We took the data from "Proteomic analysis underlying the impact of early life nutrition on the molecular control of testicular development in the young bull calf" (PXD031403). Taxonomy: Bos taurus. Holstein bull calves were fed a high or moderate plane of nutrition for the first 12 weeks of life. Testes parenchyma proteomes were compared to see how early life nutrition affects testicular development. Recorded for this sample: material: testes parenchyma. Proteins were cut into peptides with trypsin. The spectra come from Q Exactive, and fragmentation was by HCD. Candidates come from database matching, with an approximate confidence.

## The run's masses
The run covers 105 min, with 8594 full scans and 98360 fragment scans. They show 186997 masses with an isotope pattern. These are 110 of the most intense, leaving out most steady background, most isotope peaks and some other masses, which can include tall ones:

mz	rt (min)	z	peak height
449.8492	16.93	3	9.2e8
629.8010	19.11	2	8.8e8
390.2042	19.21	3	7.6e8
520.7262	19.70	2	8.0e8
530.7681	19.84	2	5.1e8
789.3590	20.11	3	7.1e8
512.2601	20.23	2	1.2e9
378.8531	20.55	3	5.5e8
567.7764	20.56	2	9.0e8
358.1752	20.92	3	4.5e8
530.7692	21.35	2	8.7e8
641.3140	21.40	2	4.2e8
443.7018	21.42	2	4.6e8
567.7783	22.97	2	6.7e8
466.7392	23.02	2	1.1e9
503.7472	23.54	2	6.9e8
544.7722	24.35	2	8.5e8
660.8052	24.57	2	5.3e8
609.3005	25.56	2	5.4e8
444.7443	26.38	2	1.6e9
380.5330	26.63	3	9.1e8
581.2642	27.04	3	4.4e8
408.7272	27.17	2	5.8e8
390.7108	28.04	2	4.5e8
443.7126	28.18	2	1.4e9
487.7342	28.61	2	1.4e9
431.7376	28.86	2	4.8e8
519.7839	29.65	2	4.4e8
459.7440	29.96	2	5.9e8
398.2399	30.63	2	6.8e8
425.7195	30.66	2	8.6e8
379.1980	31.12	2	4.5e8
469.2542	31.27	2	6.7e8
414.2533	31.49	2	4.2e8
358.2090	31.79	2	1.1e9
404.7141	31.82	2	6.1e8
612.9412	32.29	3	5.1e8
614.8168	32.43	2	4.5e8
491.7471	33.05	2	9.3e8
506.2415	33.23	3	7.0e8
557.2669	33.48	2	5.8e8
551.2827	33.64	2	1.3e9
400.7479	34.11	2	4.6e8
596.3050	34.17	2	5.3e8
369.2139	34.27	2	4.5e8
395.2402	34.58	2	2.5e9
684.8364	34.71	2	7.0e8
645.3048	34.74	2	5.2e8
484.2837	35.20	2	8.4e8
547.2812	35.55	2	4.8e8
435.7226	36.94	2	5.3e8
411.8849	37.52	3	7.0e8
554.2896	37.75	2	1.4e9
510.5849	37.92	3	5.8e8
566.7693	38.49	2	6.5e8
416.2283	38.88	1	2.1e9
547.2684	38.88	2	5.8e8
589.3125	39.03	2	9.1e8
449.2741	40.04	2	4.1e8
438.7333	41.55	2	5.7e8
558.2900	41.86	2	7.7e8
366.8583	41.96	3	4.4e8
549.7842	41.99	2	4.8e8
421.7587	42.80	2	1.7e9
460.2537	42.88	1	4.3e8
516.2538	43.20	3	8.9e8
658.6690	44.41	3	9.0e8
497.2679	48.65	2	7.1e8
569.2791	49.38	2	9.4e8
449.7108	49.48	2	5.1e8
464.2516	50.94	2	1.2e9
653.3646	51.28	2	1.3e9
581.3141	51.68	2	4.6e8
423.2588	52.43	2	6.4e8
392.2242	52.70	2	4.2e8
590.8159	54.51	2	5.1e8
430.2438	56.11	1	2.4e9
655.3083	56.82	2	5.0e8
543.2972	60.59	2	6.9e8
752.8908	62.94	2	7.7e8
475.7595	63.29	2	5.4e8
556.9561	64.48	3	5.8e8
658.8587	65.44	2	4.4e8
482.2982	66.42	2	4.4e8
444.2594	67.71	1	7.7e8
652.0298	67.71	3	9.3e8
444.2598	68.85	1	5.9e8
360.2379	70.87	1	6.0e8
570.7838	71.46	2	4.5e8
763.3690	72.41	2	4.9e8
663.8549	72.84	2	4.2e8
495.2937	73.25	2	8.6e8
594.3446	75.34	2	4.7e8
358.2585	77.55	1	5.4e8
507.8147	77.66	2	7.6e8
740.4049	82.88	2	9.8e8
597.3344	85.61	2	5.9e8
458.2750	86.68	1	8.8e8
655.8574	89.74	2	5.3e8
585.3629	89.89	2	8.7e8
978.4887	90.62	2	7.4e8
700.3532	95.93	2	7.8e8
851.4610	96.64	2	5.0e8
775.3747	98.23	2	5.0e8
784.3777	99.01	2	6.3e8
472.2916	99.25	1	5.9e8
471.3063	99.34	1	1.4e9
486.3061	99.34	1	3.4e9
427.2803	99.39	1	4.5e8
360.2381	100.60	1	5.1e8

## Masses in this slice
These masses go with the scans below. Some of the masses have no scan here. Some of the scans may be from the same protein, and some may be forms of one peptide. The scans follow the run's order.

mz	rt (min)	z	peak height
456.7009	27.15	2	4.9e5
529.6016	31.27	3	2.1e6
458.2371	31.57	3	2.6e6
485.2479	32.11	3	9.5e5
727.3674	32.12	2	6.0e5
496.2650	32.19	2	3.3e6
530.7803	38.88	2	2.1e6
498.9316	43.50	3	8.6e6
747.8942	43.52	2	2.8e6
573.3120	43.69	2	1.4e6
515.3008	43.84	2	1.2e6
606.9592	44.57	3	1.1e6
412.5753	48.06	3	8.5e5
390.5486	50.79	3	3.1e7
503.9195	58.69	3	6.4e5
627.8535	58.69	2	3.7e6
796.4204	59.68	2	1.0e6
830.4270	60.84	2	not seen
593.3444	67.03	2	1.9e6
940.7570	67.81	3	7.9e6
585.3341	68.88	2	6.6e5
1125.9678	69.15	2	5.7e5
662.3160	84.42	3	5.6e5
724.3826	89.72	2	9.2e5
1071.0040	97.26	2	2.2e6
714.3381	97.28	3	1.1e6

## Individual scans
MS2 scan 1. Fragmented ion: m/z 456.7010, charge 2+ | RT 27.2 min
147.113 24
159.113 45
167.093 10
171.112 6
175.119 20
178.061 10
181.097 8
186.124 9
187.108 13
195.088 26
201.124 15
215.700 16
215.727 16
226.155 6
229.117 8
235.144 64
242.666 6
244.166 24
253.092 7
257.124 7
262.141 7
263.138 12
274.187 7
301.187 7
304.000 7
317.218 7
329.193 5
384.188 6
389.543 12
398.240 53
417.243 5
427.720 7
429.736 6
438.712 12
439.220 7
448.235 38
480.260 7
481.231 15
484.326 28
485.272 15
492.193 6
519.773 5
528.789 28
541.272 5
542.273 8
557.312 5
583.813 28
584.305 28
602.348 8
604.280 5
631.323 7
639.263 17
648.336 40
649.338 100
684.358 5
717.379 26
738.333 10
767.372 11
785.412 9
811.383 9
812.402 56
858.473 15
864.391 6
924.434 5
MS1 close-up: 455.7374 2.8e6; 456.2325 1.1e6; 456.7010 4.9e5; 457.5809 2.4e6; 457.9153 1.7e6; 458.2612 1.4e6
Assignment: SSVFDDDK
Confidence: high
Annotation:
147.113 → y1
262.141 → y2
492.193 → y4
639.263 → y5
738.333 → y6
Likely also present: VYYSPGPK, 2+, precursor 455.74. Ions: y2 244.166, b2 263.138, y3 301.187, y4 398.240, y5 485.272, y6 648.336

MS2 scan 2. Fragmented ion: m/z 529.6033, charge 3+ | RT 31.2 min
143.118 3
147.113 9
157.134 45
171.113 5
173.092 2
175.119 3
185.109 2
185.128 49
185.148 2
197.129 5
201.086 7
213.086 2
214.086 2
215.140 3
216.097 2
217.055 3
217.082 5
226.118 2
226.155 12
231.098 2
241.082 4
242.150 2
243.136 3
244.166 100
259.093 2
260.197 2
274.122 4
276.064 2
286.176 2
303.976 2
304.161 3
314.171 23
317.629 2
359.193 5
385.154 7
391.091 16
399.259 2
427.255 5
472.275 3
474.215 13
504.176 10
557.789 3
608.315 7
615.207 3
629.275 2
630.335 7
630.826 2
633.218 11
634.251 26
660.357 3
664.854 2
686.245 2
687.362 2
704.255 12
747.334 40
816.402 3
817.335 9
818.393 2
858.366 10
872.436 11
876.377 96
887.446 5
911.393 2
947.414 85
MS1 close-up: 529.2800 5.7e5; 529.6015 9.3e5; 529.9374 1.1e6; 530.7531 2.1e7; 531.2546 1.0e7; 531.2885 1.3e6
Assignment: EEITNKPN[Deamidated]SDTLPK
Confidence: high
Annotation:
147.113 → y1
244.166 → y2
660.357 → y6
872.436 → y8
557.789 → y10++
608.315 → y11++
664.854 → y12++
259.093 → b2
226.155 → y2-H2O
241.082 → b2-H2O
231.098 → a2

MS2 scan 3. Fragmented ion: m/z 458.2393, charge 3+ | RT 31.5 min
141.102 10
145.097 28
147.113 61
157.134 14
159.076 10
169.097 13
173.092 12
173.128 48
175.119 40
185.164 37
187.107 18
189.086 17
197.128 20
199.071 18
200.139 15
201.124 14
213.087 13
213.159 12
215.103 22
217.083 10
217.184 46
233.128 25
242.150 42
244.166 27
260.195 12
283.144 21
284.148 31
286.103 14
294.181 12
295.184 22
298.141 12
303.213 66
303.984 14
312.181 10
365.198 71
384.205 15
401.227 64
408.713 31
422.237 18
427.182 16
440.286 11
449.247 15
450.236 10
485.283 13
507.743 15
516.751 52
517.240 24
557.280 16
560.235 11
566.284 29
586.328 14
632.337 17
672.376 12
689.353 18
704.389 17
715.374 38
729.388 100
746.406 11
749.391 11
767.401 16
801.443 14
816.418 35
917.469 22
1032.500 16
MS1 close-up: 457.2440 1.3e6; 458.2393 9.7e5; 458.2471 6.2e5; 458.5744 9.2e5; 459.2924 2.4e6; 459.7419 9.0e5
Assignment: GAIVDTSPDVDKR
Confidence: very high
Annotation:
175.119 → y1
303.213 → y2
632.337 → y5
729.388 → y6
365.198 → y6++
816.418 → y7
408.713 → y7++
917.469 → y8
1032.500 → y9
516.751 → y9++
566.284 → y10++
242.150 → b3
450.236 → y8-H2O++
507.743 → y9-H2O++
557.280 → y10-H2O++
427.182 → PDVD internal

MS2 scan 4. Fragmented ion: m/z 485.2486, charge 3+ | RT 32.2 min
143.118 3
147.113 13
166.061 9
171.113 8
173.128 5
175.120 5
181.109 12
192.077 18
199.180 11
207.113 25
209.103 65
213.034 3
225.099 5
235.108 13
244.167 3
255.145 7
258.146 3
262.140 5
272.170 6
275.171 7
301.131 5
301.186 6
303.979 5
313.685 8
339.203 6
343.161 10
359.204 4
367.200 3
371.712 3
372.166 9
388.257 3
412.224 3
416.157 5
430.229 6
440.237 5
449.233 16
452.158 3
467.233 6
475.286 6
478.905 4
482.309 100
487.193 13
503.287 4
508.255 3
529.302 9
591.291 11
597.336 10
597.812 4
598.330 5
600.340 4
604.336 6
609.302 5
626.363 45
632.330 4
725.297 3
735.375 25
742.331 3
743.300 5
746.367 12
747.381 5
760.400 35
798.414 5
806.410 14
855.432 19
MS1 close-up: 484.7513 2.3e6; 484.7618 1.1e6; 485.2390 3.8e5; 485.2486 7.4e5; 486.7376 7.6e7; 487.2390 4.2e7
Assignment: SHPSVTVNEDQIK
Confidence: high
Annotation:
147.113 → y1
388.257 → y3
503.287 → y4
632.330 → y5
746.367 → y6
225.099 → b2
508.255 → b5
609.302 → b6
591.291 → b6-H2O
467.233 → b9-H2O++
Likely also present: IGGDPGLSPR, 2+, precursor 484.76. Ions: b2 171.113, y1 175.120, y2 272.170, b4 343.161, y3 359.204, y6 626.363, y8 798.414, y9 855.432

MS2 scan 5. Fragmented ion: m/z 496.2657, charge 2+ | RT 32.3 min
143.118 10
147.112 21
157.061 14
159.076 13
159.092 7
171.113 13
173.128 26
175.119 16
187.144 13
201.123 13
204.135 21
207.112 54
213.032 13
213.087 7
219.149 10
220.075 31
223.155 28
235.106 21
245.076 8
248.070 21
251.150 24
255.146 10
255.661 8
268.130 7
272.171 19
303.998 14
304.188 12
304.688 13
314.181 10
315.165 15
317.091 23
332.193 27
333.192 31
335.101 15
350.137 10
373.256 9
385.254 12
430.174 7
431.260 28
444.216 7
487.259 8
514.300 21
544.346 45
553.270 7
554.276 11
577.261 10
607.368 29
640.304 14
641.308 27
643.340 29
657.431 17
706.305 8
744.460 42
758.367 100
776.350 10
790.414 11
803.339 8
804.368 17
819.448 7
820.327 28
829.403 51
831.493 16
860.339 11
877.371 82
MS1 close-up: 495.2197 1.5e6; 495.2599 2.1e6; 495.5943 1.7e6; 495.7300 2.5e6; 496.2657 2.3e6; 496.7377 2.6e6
Assignment: C[Carbamidomethyl]SSILVQGK
Confidence: very high
Annotation:
147.112 → y1
204.135 → y2
332.193 → y3
431.260 → y4
544.346 → y5
657.431 → y6
744.460 → y7
831.493 → y8
248.070 → b2
335.101 → b3
314.181 → y3-H2O
315.165 → y3-NH3
317.091 → b3-H2O
430.174 → b4-H2O
220.075 → a2
487.259 → parent-H2O++

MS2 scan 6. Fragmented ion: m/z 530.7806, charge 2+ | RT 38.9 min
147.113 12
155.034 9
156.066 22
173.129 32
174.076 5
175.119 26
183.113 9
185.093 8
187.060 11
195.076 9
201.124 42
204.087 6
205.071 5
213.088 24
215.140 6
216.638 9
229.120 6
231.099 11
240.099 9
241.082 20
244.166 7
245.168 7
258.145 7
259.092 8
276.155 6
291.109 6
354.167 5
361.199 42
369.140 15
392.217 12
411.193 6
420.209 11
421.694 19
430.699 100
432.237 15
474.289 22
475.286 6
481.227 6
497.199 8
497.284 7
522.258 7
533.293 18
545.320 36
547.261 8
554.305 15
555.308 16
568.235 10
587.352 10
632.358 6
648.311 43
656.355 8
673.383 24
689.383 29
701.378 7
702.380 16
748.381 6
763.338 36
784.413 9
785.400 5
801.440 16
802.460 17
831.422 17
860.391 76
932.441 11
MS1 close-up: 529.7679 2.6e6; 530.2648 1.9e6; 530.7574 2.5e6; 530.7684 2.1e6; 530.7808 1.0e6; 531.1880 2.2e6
Assignment: EEIGVISGEK
Confidence: very high
Annotation:
147.113 → y1
276.155 → y2
420.209 → y4
533.293 → y5
632.358 → y6
689.383 → y7
802.460 → y8
259.092 → b2
785.400 → b8
258.145 → y2-H2O
241.082 → b2-H2O
354.167 → b3-H2O
411.193 → b4-H2O
231.099 → a2
522.258 → parent-NH3++
Likely also present: VTPDTDWAR, 2+, precursor 530.76. Ions: y1 175.119, b2 201.124, y3 432.237, y4 547.261, y5 648.311, y6 763.338, y7 860.391

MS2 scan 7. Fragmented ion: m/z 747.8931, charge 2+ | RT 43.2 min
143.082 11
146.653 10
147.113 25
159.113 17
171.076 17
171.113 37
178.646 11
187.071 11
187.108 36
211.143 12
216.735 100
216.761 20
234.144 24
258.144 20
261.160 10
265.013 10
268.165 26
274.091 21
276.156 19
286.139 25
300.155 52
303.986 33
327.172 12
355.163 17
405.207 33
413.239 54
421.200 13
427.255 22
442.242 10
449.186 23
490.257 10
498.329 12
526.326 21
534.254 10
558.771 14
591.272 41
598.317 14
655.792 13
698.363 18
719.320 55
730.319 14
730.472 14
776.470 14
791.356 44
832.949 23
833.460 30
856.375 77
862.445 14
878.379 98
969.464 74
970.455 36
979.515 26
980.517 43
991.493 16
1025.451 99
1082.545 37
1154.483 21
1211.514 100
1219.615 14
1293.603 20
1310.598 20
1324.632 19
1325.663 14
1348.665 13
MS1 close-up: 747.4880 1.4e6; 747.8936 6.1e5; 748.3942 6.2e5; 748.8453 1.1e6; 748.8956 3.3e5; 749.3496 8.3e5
Assignment: VAELILHGQEEEK
Confidence: very high
Annotation:
147.113 → y1
276.156 → y2
719.320 → y6
856.375 → y7
969.464 → y8
1082.545 → y9
598.317 → y10++
698.363 → y12++
171.113 → b2
300.155 → b3
413.239 → b4
526.326 → b5
776.470 → b7
1219.615 → b11
1348.665 → b12
258.144 → y2-H2O
498.329 → a5
427.255 → AELI internal
Likely also present: VSVGEFSAEGEGNSK, 2+, precursor 748.85. Ions: b2 187.108, y2 234.144, y4 405.207, y5 534.254, y6 591.272, y8 791.356, y9 878.379, y10 1025.451, y12 1211.514

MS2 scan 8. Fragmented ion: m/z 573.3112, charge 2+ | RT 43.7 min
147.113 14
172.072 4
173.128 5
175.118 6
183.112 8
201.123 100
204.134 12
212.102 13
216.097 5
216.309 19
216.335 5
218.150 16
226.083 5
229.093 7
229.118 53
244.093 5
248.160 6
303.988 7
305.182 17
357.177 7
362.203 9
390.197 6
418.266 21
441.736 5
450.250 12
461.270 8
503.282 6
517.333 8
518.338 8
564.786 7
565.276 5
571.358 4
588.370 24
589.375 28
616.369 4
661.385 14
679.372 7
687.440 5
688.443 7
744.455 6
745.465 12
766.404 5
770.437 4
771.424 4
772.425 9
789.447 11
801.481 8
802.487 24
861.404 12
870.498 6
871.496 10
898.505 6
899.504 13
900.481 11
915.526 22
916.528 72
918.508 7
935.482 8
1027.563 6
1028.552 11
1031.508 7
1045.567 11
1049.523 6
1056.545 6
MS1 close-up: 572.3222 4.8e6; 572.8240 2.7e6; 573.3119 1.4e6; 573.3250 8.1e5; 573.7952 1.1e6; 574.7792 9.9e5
Assignment: DLQQSLVNTK
Confidence: very high
Annotation:
147.113 → y1
248.160 → y2
362.203 → y3
461.270 → y4
661.385 → y6
789.447 → y7
229.118 → b2
357.177 → b3
772.425 → y7-NH3
900.481 → y8-NH3
450.250 → y8-H2O++
766.404 → b7-H2O
201.123 → a2
Likely also present: VENGGVAVLTGK, 2+, precursor 572.32. Ions: y2 204.134, y3 305.182, y4 418.266, y5 517.333, y6 588.370, y7 687.440, y8 744.455, y9 801.481, y10 915.526

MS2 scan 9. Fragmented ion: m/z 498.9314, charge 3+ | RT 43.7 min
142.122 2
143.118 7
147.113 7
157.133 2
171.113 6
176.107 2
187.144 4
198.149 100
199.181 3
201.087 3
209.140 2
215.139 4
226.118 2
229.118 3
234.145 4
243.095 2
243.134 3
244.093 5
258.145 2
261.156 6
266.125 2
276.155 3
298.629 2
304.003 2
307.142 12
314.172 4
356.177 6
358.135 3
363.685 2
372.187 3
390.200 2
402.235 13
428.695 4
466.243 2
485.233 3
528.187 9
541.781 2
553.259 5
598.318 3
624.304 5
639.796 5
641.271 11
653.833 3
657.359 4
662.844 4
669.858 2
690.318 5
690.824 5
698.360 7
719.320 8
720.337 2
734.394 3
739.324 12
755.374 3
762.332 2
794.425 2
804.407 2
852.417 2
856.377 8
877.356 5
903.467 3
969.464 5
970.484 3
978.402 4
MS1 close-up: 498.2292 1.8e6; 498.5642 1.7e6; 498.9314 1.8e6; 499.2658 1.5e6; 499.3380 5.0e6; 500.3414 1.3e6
The same neutral mass as scan 7, in a different charge state. Shared peaks include scan 7's b2, y1, y2, y6, y7, y8, y10++ and y12++.
Assignment: VAELILHGQEEEK
Confidence: very high
Annotation:
147.113 → y1
276.155 → y2
719.320 → y6
856.377 → y7
428.695 → y7++
969.464 → y8
485.233 → y8++
541.781 → y9++
598.318 → y10++
662.844 → y11++
698.360 → y12++
171.113 → b2
258.145 → y2-H2O
653.833 → y11-H2O++
143.118 → a2

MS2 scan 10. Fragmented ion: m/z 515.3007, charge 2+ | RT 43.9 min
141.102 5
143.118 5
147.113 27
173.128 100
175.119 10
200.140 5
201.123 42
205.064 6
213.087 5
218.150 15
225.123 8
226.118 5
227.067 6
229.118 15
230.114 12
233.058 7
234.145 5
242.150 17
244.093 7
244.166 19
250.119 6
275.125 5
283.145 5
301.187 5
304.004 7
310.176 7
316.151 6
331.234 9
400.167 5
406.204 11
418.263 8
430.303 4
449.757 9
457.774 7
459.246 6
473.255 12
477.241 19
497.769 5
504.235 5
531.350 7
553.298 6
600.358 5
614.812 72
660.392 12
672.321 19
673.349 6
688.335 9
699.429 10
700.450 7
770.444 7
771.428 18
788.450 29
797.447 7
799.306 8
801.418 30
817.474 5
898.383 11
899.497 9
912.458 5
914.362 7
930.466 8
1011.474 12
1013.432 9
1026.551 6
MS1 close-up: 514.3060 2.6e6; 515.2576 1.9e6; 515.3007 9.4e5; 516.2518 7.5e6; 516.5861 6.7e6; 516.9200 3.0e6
Assignment: LQQELSALK
Confidence: high
Annotation:
147.113 → y1
331.234 → y3
418.263 → y4
531.350 → y5
660.392 → y6
788.450 → y7
242.150 → b2
201.123 → y4-NH3++
770.444 → y7-H2O
771.428 → y7-NH3
449.757 → y8-H2O++
225.123 → b2-NH3

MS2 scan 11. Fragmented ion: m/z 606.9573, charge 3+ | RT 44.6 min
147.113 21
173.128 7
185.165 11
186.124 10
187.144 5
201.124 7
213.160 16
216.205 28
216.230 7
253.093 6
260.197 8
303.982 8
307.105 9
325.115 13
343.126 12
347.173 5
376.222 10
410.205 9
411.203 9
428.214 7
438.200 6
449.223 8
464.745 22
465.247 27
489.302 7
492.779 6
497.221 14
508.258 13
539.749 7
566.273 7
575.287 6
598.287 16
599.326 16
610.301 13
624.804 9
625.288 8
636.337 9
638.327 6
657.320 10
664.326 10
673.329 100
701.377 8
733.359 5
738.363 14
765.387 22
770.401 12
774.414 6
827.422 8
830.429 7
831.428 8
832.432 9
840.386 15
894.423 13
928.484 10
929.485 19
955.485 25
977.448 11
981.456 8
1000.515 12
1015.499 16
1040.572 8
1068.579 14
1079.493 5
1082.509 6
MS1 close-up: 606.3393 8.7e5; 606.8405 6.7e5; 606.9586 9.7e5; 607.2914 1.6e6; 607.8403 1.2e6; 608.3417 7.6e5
Assignment: EGSSIPGLTHSDAYQTR
Confidence: high
Annotation:
638.327 → y5
840.386 → y7
977.448 → y8
539.749 → y9++
624.804 → y11++
673.329 → y12++
664.326 → y12-H2O++
343.126 → b4-H2O
Likely also present: RLEEELGQLK, 2+, precursor 607.84. Ions: y1 147.113, y2 260.197, b5 657.320, b6 770.401, b7 827.422, b8 955.485

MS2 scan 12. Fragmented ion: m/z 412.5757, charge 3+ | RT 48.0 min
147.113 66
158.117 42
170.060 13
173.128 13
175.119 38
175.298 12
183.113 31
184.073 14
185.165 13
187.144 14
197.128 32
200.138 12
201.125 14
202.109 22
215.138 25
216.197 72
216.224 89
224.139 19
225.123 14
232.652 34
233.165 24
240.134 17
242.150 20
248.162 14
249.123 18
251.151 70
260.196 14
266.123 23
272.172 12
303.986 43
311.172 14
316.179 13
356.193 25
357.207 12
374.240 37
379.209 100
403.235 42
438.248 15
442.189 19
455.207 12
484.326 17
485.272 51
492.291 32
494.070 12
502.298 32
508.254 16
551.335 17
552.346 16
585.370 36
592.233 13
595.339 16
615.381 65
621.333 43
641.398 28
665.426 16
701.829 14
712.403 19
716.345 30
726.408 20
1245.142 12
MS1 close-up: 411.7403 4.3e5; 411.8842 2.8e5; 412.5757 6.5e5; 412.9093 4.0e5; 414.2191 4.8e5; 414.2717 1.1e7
Assignment: IHQLELQNIK
Confidence: very high
Annotation:
147.113 → y1
260.196 → y2
374.240 → y3
502.298 → y4
615.381 → y5
251.151 → b2
379.209 → b3
492.291 → b4
621.333 → b5
311.172 → b5++
485.272 → y4-NH3
726.408 → y6-H2O
356.193 → LQN internal
508.254 → HQLE internal

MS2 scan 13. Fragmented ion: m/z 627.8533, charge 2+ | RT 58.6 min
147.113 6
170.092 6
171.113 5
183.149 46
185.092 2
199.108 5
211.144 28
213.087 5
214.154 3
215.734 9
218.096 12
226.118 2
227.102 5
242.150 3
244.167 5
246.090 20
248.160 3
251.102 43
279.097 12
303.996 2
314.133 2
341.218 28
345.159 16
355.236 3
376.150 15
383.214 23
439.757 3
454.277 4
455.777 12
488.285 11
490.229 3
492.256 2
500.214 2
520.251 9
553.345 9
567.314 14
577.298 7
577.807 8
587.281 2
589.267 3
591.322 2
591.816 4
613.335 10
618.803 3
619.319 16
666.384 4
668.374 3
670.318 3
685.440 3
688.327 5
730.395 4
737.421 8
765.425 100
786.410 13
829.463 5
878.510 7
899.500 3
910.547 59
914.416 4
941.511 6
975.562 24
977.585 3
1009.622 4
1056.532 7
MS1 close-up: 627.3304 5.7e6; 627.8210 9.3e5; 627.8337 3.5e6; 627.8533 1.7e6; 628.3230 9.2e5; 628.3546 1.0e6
Assignment: NMVPQQALVVR
Confidence: high
Annotation:
685.440 → y6
910.547 → y8
455.777 → y8++
1009.622 → y9
246.090 → b2
345.159 → b3
218.096 → a2
Likely also present: TPDGFAVPEPPK, 2+, precursor 627.82. Ions: y1 147.113, b2 199.108, y2 244.167, b3 314.133, y3 341.218, y5 567.314, y6 666.384, b7 688.327, y7 737.421, y9 941.511, y10 1056.532

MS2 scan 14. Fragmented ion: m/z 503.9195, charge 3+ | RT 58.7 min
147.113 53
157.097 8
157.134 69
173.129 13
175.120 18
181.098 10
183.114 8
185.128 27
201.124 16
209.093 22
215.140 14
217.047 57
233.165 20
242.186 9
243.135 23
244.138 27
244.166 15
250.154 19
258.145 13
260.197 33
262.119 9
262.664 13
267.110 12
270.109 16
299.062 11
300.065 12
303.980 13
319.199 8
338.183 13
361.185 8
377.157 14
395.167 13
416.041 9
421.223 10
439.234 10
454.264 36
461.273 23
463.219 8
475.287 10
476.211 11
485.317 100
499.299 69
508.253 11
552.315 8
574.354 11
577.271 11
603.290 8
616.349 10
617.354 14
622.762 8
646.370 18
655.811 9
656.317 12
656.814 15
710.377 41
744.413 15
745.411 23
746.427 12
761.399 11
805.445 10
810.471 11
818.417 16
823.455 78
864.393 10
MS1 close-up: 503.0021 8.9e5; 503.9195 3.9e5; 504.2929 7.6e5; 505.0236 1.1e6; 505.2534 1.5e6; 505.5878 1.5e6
Assignment: EHQISPGDFPNLR
Confidence: very high
Annotation:
175.120 → y1
499.299 → y4
250.154 → y4++
646.370 → y5
761.399 → y6
818.417 → y7
267.110 → b2
395.167 → b3
508.253 → b4
864.393 → b8
377.157 → b3-H2O
577.271 → b5-H2O

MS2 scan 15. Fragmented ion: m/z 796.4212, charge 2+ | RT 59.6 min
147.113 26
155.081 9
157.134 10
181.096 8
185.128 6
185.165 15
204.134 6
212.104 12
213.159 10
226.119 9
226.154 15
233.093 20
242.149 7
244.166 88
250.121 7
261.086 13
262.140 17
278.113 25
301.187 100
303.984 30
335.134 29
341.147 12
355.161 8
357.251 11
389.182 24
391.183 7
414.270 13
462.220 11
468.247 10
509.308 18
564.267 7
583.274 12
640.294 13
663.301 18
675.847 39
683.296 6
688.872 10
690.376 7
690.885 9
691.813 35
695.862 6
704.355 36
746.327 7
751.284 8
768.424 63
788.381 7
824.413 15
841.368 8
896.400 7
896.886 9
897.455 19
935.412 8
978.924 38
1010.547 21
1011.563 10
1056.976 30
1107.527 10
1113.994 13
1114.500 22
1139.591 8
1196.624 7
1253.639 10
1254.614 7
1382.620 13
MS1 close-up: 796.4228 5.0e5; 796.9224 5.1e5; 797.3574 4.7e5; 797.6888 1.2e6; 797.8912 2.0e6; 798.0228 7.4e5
Assignment: ALGPGGELEPEQLPGK
Confidence: very high
Annotation:
147.113 → y1
204.134 → y2
301.187 → y3
414.270 → y4
768.424 → y7
897.455 → y8
1010.547 → y9
1139.591 → y10
1196.624 → y11
1253.639 → y12
675.847 → y13++
704.355 → y14++
185.128 → b2
242.149 → b3
824.413 → b9
157.134 → a2
212.104 → GPG internal
341.147 → PGGE internal
355.161 → PEQ internal
468.247 → PEQL internal
583.274 → PGGELE internal

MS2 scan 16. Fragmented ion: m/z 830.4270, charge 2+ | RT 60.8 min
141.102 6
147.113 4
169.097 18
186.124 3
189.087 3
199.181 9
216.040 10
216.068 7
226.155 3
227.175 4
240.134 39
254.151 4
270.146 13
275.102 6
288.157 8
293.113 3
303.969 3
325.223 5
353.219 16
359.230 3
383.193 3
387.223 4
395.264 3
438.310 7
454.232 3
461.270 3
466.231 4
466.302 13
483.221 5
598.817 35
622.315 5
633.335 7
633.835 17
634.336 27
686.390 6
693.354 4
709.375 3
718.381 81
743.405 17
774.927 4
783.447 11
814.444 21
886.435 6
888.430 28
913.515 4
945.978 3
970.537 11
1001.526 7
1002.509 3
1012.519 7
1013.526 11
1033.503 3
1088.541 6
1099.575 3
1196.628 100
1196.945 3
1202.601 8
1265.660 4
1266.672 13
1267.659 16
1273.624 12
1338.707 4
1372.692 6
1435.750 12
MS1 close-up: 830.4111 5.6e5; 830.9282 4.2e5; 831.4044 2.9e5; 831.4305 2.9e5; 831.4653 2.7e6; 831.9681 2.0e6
Assignment: TSVVANSLPEEADSLK
Confidence: high
Annotation:
147.113 → y1
888.430 → y8
1001.526 → y9
1088.541 → y10
1202.601 → y11
1273.624 → y12
1372.692 → y13
189.087 → b2
288.157 → b3
387.223 → b4
270.146 → b3-H2O
359.230 → a4

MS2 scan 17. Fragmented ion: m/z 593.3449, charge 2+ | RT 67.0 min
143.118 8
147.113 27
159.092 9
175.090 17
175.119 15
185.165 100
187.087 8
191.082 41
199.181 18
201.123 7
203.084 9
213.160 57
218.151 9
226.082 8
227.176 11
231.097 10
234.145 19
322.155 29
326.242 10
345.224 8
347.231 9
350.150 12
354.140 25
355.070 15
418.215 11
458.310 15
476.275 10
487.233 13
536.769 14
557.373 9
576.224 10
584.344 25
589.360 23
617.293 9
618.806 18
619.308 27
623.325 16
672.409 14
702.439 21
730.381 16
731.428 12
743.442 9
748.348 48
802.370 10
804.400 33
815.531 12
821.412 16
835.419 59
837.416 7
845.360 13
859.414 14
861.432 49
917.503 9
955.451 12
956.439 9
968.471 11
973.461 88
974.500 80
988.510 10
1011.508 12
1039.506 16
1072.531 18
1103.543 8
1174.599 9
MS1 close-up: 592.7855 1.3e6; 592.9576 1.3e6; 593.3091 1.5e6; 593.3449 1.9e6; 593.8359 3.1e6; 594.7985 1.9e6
Assignment: QNQLILEISK
Confidence: high
Annotation:
147.113 → y1
234.145 → y2
347.231 → y3
476.275 → y4
589.360 → y5
702.439 → y6
815.531 → y7
226.082 → b2-NH3
354.140 → b3-NH3
584.344 → parent-H2O++
Likely also present: LLEHTVSPSAADVLVAR, 3+, precursor 593.33. Ions: y1 175.119, b2 227.176, y3 345.224, y4 458.310, y6 672.409, y7 743.442

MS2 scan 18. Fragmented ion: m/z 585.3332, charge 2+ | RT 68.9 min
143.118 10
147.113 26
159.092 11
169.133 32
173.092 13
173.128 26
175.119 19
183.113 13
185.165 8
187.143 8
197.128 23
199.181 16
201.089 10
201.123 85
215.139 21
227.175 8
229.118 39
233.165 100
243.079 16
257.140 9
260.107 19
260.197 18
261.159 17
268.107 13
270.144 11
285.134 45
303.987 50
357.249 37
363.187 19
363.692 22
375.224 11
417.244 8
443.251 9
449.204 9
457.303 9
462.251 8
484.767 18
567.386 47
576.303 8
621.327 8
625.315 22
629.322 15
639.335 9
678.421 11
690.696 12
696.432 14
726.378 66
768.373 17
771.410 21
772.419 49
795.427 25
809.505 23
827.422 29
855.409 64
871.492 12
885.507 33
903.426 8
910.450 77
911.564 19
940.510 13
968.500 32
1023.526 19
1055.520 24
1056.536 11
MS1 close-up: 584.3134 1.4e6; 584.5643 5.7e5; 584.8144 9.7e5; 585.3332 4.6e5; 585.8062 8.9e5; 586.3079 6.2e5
Assignment: VC[Carbamidomethyl]TLEPLPIK
Confidence: high
Annotation:
147.113 → y1
260.197 → y2
357.249 → y3
567.386 → y5
696.432 → y6
809.505 → y7
260.107 → b2
678.421 → y6-H2O

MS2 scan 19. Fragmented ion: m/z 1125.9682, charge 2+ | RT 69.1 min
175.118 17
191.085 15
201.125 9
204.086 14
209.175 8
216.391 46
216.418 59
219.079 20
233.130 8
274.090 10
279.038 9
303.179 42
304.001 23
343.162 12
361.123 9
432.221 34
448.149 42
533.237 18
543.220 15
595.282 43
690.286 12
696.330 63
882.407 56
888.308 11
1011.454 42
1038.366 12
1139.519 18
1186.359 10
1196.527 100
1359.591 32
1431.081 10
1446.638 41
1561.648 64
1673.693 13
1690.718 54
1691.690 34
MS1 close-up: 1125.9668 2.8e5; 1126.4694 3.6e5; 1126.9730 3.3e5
Assignment: SMNDLEDSYGQEWTYEQR
Confidence: very high
Annotation:
175.118 → y1
303.179 → y2
432.221 → y3
595.282 → y4
696.330 → y5
882.407 → y6
1011.454 → y7
1139.519 → y8
1196.527 → y9
1359.591 → y10
1446.638 → y11
1561.648 → y12
1690.718 → y13
219.079 → b2
448.149 → b4
690.286 → b6
1673.693 → y13-NH3
543.220 → b5-H2O
1038.366 → b9-NH3
191.085 → a2
343.162 → NDL internal

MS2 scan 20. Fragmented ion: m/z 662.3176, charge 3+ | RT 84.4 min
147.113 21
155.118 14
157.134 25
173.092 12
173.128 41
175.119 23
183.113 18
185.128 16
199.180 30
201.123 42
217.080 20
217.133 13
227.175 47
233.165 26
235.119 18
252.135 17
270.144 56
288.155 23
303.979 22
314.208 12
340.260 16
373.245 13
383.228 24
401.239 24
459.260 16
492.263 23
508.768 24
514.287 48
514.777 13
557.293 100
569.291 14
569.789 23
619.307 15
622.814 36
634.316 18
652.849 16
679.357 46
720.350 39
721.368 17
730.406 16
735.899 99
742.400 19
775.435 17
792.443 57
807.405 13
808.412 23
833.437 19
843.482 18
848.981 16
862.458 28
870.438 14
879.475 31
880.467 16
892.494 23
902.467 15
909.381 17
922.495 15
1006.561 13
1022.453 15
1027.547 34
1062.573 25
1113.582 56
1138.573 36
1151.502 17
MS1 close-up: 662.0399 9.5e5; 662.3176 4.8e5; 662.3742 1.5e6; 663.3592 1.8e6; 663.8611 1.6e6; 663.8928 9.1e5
Assignment: DETMREFLELTEQSQK at M+1
Confidence: high
Annotation:
147.113 → y1
619.307 → y5
720.350 → y6
833.437 → y7
870.438 → y14++
909.381 → b7
1022.453 → b8
1151.502 → b9
173.092 → y3-NH3++
217.080 → a2

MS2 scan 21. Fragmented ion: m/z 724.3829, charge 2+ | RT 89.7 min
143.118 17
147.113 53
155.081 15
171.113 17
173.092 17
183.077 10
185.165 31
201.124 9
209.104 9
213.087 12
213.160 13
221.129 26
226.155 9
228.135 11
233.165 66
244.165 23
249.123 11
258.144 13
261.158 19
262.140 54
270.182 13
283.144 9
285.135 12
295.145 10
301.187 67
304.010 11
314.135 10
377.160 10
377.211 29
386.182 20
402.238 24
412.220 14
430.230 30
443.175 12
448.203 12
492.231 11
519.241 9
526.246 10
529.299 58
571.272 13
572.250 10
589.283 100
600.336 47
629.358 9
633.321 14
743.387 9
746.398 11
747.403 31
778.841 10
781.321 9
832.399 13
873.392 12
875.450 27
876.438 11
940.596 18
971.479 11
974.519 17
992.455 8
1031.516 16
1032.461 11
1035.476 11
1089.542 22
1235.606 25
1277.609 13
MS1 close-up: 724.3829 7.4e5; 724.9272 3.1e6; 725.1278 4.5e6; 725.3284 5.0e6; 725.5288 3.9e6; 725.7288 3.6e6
Assignment: VLGFC[Carbamidomethyl]Q[Deamidated]LNLPSAK
Confidence: high
Alternatives: VLGFC[Carbamidomethyl]QLN[Deamidated]LPSAK (very low)
Annotation (best match):
147.113 → y1
402.238 → y4
629.358 → y6
1031.516 → y9
1235.606 → y11
213.160 → b2
270.182 → b3
201.124 → y2-NH3
185.165 → a2

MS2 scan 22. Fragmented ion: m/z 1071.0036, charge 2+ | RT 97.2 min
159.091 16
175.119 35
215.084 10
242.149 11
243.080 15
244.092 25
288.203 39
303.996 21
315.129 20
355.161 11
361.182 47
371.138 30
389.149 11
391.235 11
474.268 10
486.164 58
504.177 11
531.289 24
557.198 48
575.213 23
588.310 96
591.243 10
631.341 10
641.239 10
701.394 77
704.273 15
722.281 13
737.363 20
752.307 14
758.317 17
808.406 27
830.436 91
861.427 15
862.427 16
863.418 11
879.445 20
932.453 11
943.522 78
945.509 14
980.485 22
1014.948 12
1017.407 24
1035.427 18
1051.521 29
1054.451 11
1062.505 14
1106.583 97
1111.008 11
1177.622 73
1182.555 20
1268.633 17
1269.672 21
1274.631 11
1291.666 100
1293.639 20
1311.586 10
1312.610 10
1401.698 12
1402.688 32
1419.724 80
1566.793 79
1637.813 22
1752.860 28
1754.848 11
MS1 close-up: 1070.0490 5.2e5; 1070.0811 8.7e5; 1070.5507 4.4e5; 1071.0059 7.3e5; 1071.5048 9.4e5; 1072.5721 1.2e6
Assignment: EMQDAFQNAYLELGGLGER
Confidence: very high
Annotation:
175.119 → y1
361.182 → y3
474.268 → y4
531.289 → y5
588.310 → y6
701.394 → y7
830.436 → y8
943.522 → y9
1106.583 → y10
1177.622 → y11
1291.666 → y12
1419.724 → y13
1566.793 → y14
1637.813 → y15
1752.860 → y16
389.149 → b3
504.177 → b4
575.213 → b5
722.281 → b6
1035.427 → b9
1274.631 → y12-NH3
1402.688 → y13-NH3
932.453 → y17-NH3++
243.080 → b2-H2O
371.138 → b3-H2O
486.164 → b4-H2O
557.198 → b5-H2O
704.273 → b6-H2O
1017.407 → b9-H2O
244.092 → QD internal
315.129 → QDA internal

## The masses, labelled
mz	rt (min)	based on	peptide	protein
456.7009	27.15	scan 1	SSVFDDDK	AKAP9
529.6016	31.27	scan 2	EEITNKPN[Deamidated]SDTLPK	FAM114A1
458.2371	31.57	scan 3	GAIVDTSPDVDKR	DHRS7B
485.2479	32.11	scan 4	SHPSVTVNEDQIK	AKAP9
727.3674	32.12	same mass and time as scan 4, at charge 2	SHPSVTVNEDQIK	AKAP9
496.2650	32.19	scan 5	C[Carbamidomethyl]SSILVQGK	ATP1A2
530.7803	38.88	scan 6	EEIGVISGEK	AKAP9
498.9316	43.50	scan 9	VAELILHGQEEEK	FAM114A1
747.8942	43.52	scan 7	VAELILHGQEEEK	FAM114A1
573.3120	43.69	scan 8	DLQQSLVNTK	AKAP9
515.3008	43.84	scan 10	LQQELSALK	AKAP9
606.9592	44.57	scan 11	EGSSIPGLTHSDAYQTR	AKAP9
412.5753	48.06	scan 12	IHQLELQNIK	AKAP9
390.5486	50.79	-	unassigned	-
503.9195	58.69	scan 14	EHQISPGDFPNLR	EHD1
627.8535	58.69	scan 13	NMVPQQALVVR	ATP1A2
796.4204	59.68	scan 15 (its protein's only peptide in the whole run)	ALGPGGELEPEQLPGK	TMEM199 (rests on one peptide)
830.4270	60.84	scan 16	TSVVANSLPEEADSLK	AKAP9
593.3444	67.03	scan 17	QNQLILEISK	AKAP9
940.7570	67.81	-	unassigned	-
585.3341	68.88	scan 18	VC[Carbamidomethyl]TLEPLPIK	AKAP9
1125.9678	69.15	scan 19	SMNDLEDSYGQEWTYEQR	ATP1A2
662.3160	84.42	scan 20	DETMREFLELTEQSQK at M+1	AKAP9
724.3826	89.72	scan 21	VLGFC[Carbamidomethyl]Q[Deamidated]LNLPSAK (site uncertain)	ATP1A2
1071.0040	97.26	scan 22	EMQDAFQNAYLELGGLGER	ATP1A2
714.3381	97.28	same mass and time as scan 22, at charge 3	EMQDAFQNAYLELGGLGER	ATP1A2

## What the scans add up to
- Scans 1, 4, 6, 8, 10, 11, 12, 16, 17, 18 and 20: 11 peptides of A-kinase anchoring protein 9 (AKAP9, A0A3Q1MK49). These scans cover residues 376-391, 630-642, 667-676, 845-854, 857-866, 1068-1075, 1246-1254, 1315-1324, 2512-2527, 2908-2917 and 3026-3042 of its 4049 residues.
- Scans 2, 7 and 9: 2 peptides of Family with sequence similarity 114 member A1 (FAM114A1, A0A3Q1NHI6). These scans cover residues 73-86 and 523-535 of its 621 residues.
- Scans 5, 13, 19, 21 and 22: 5 peptides of Sodium/potassium-transporting ATPase subunit alpha-2 (ATP1A2, A2VDL6). These scans cover residues 161-171, 515-523, 530-561 and 891-908 of its 1020 residues.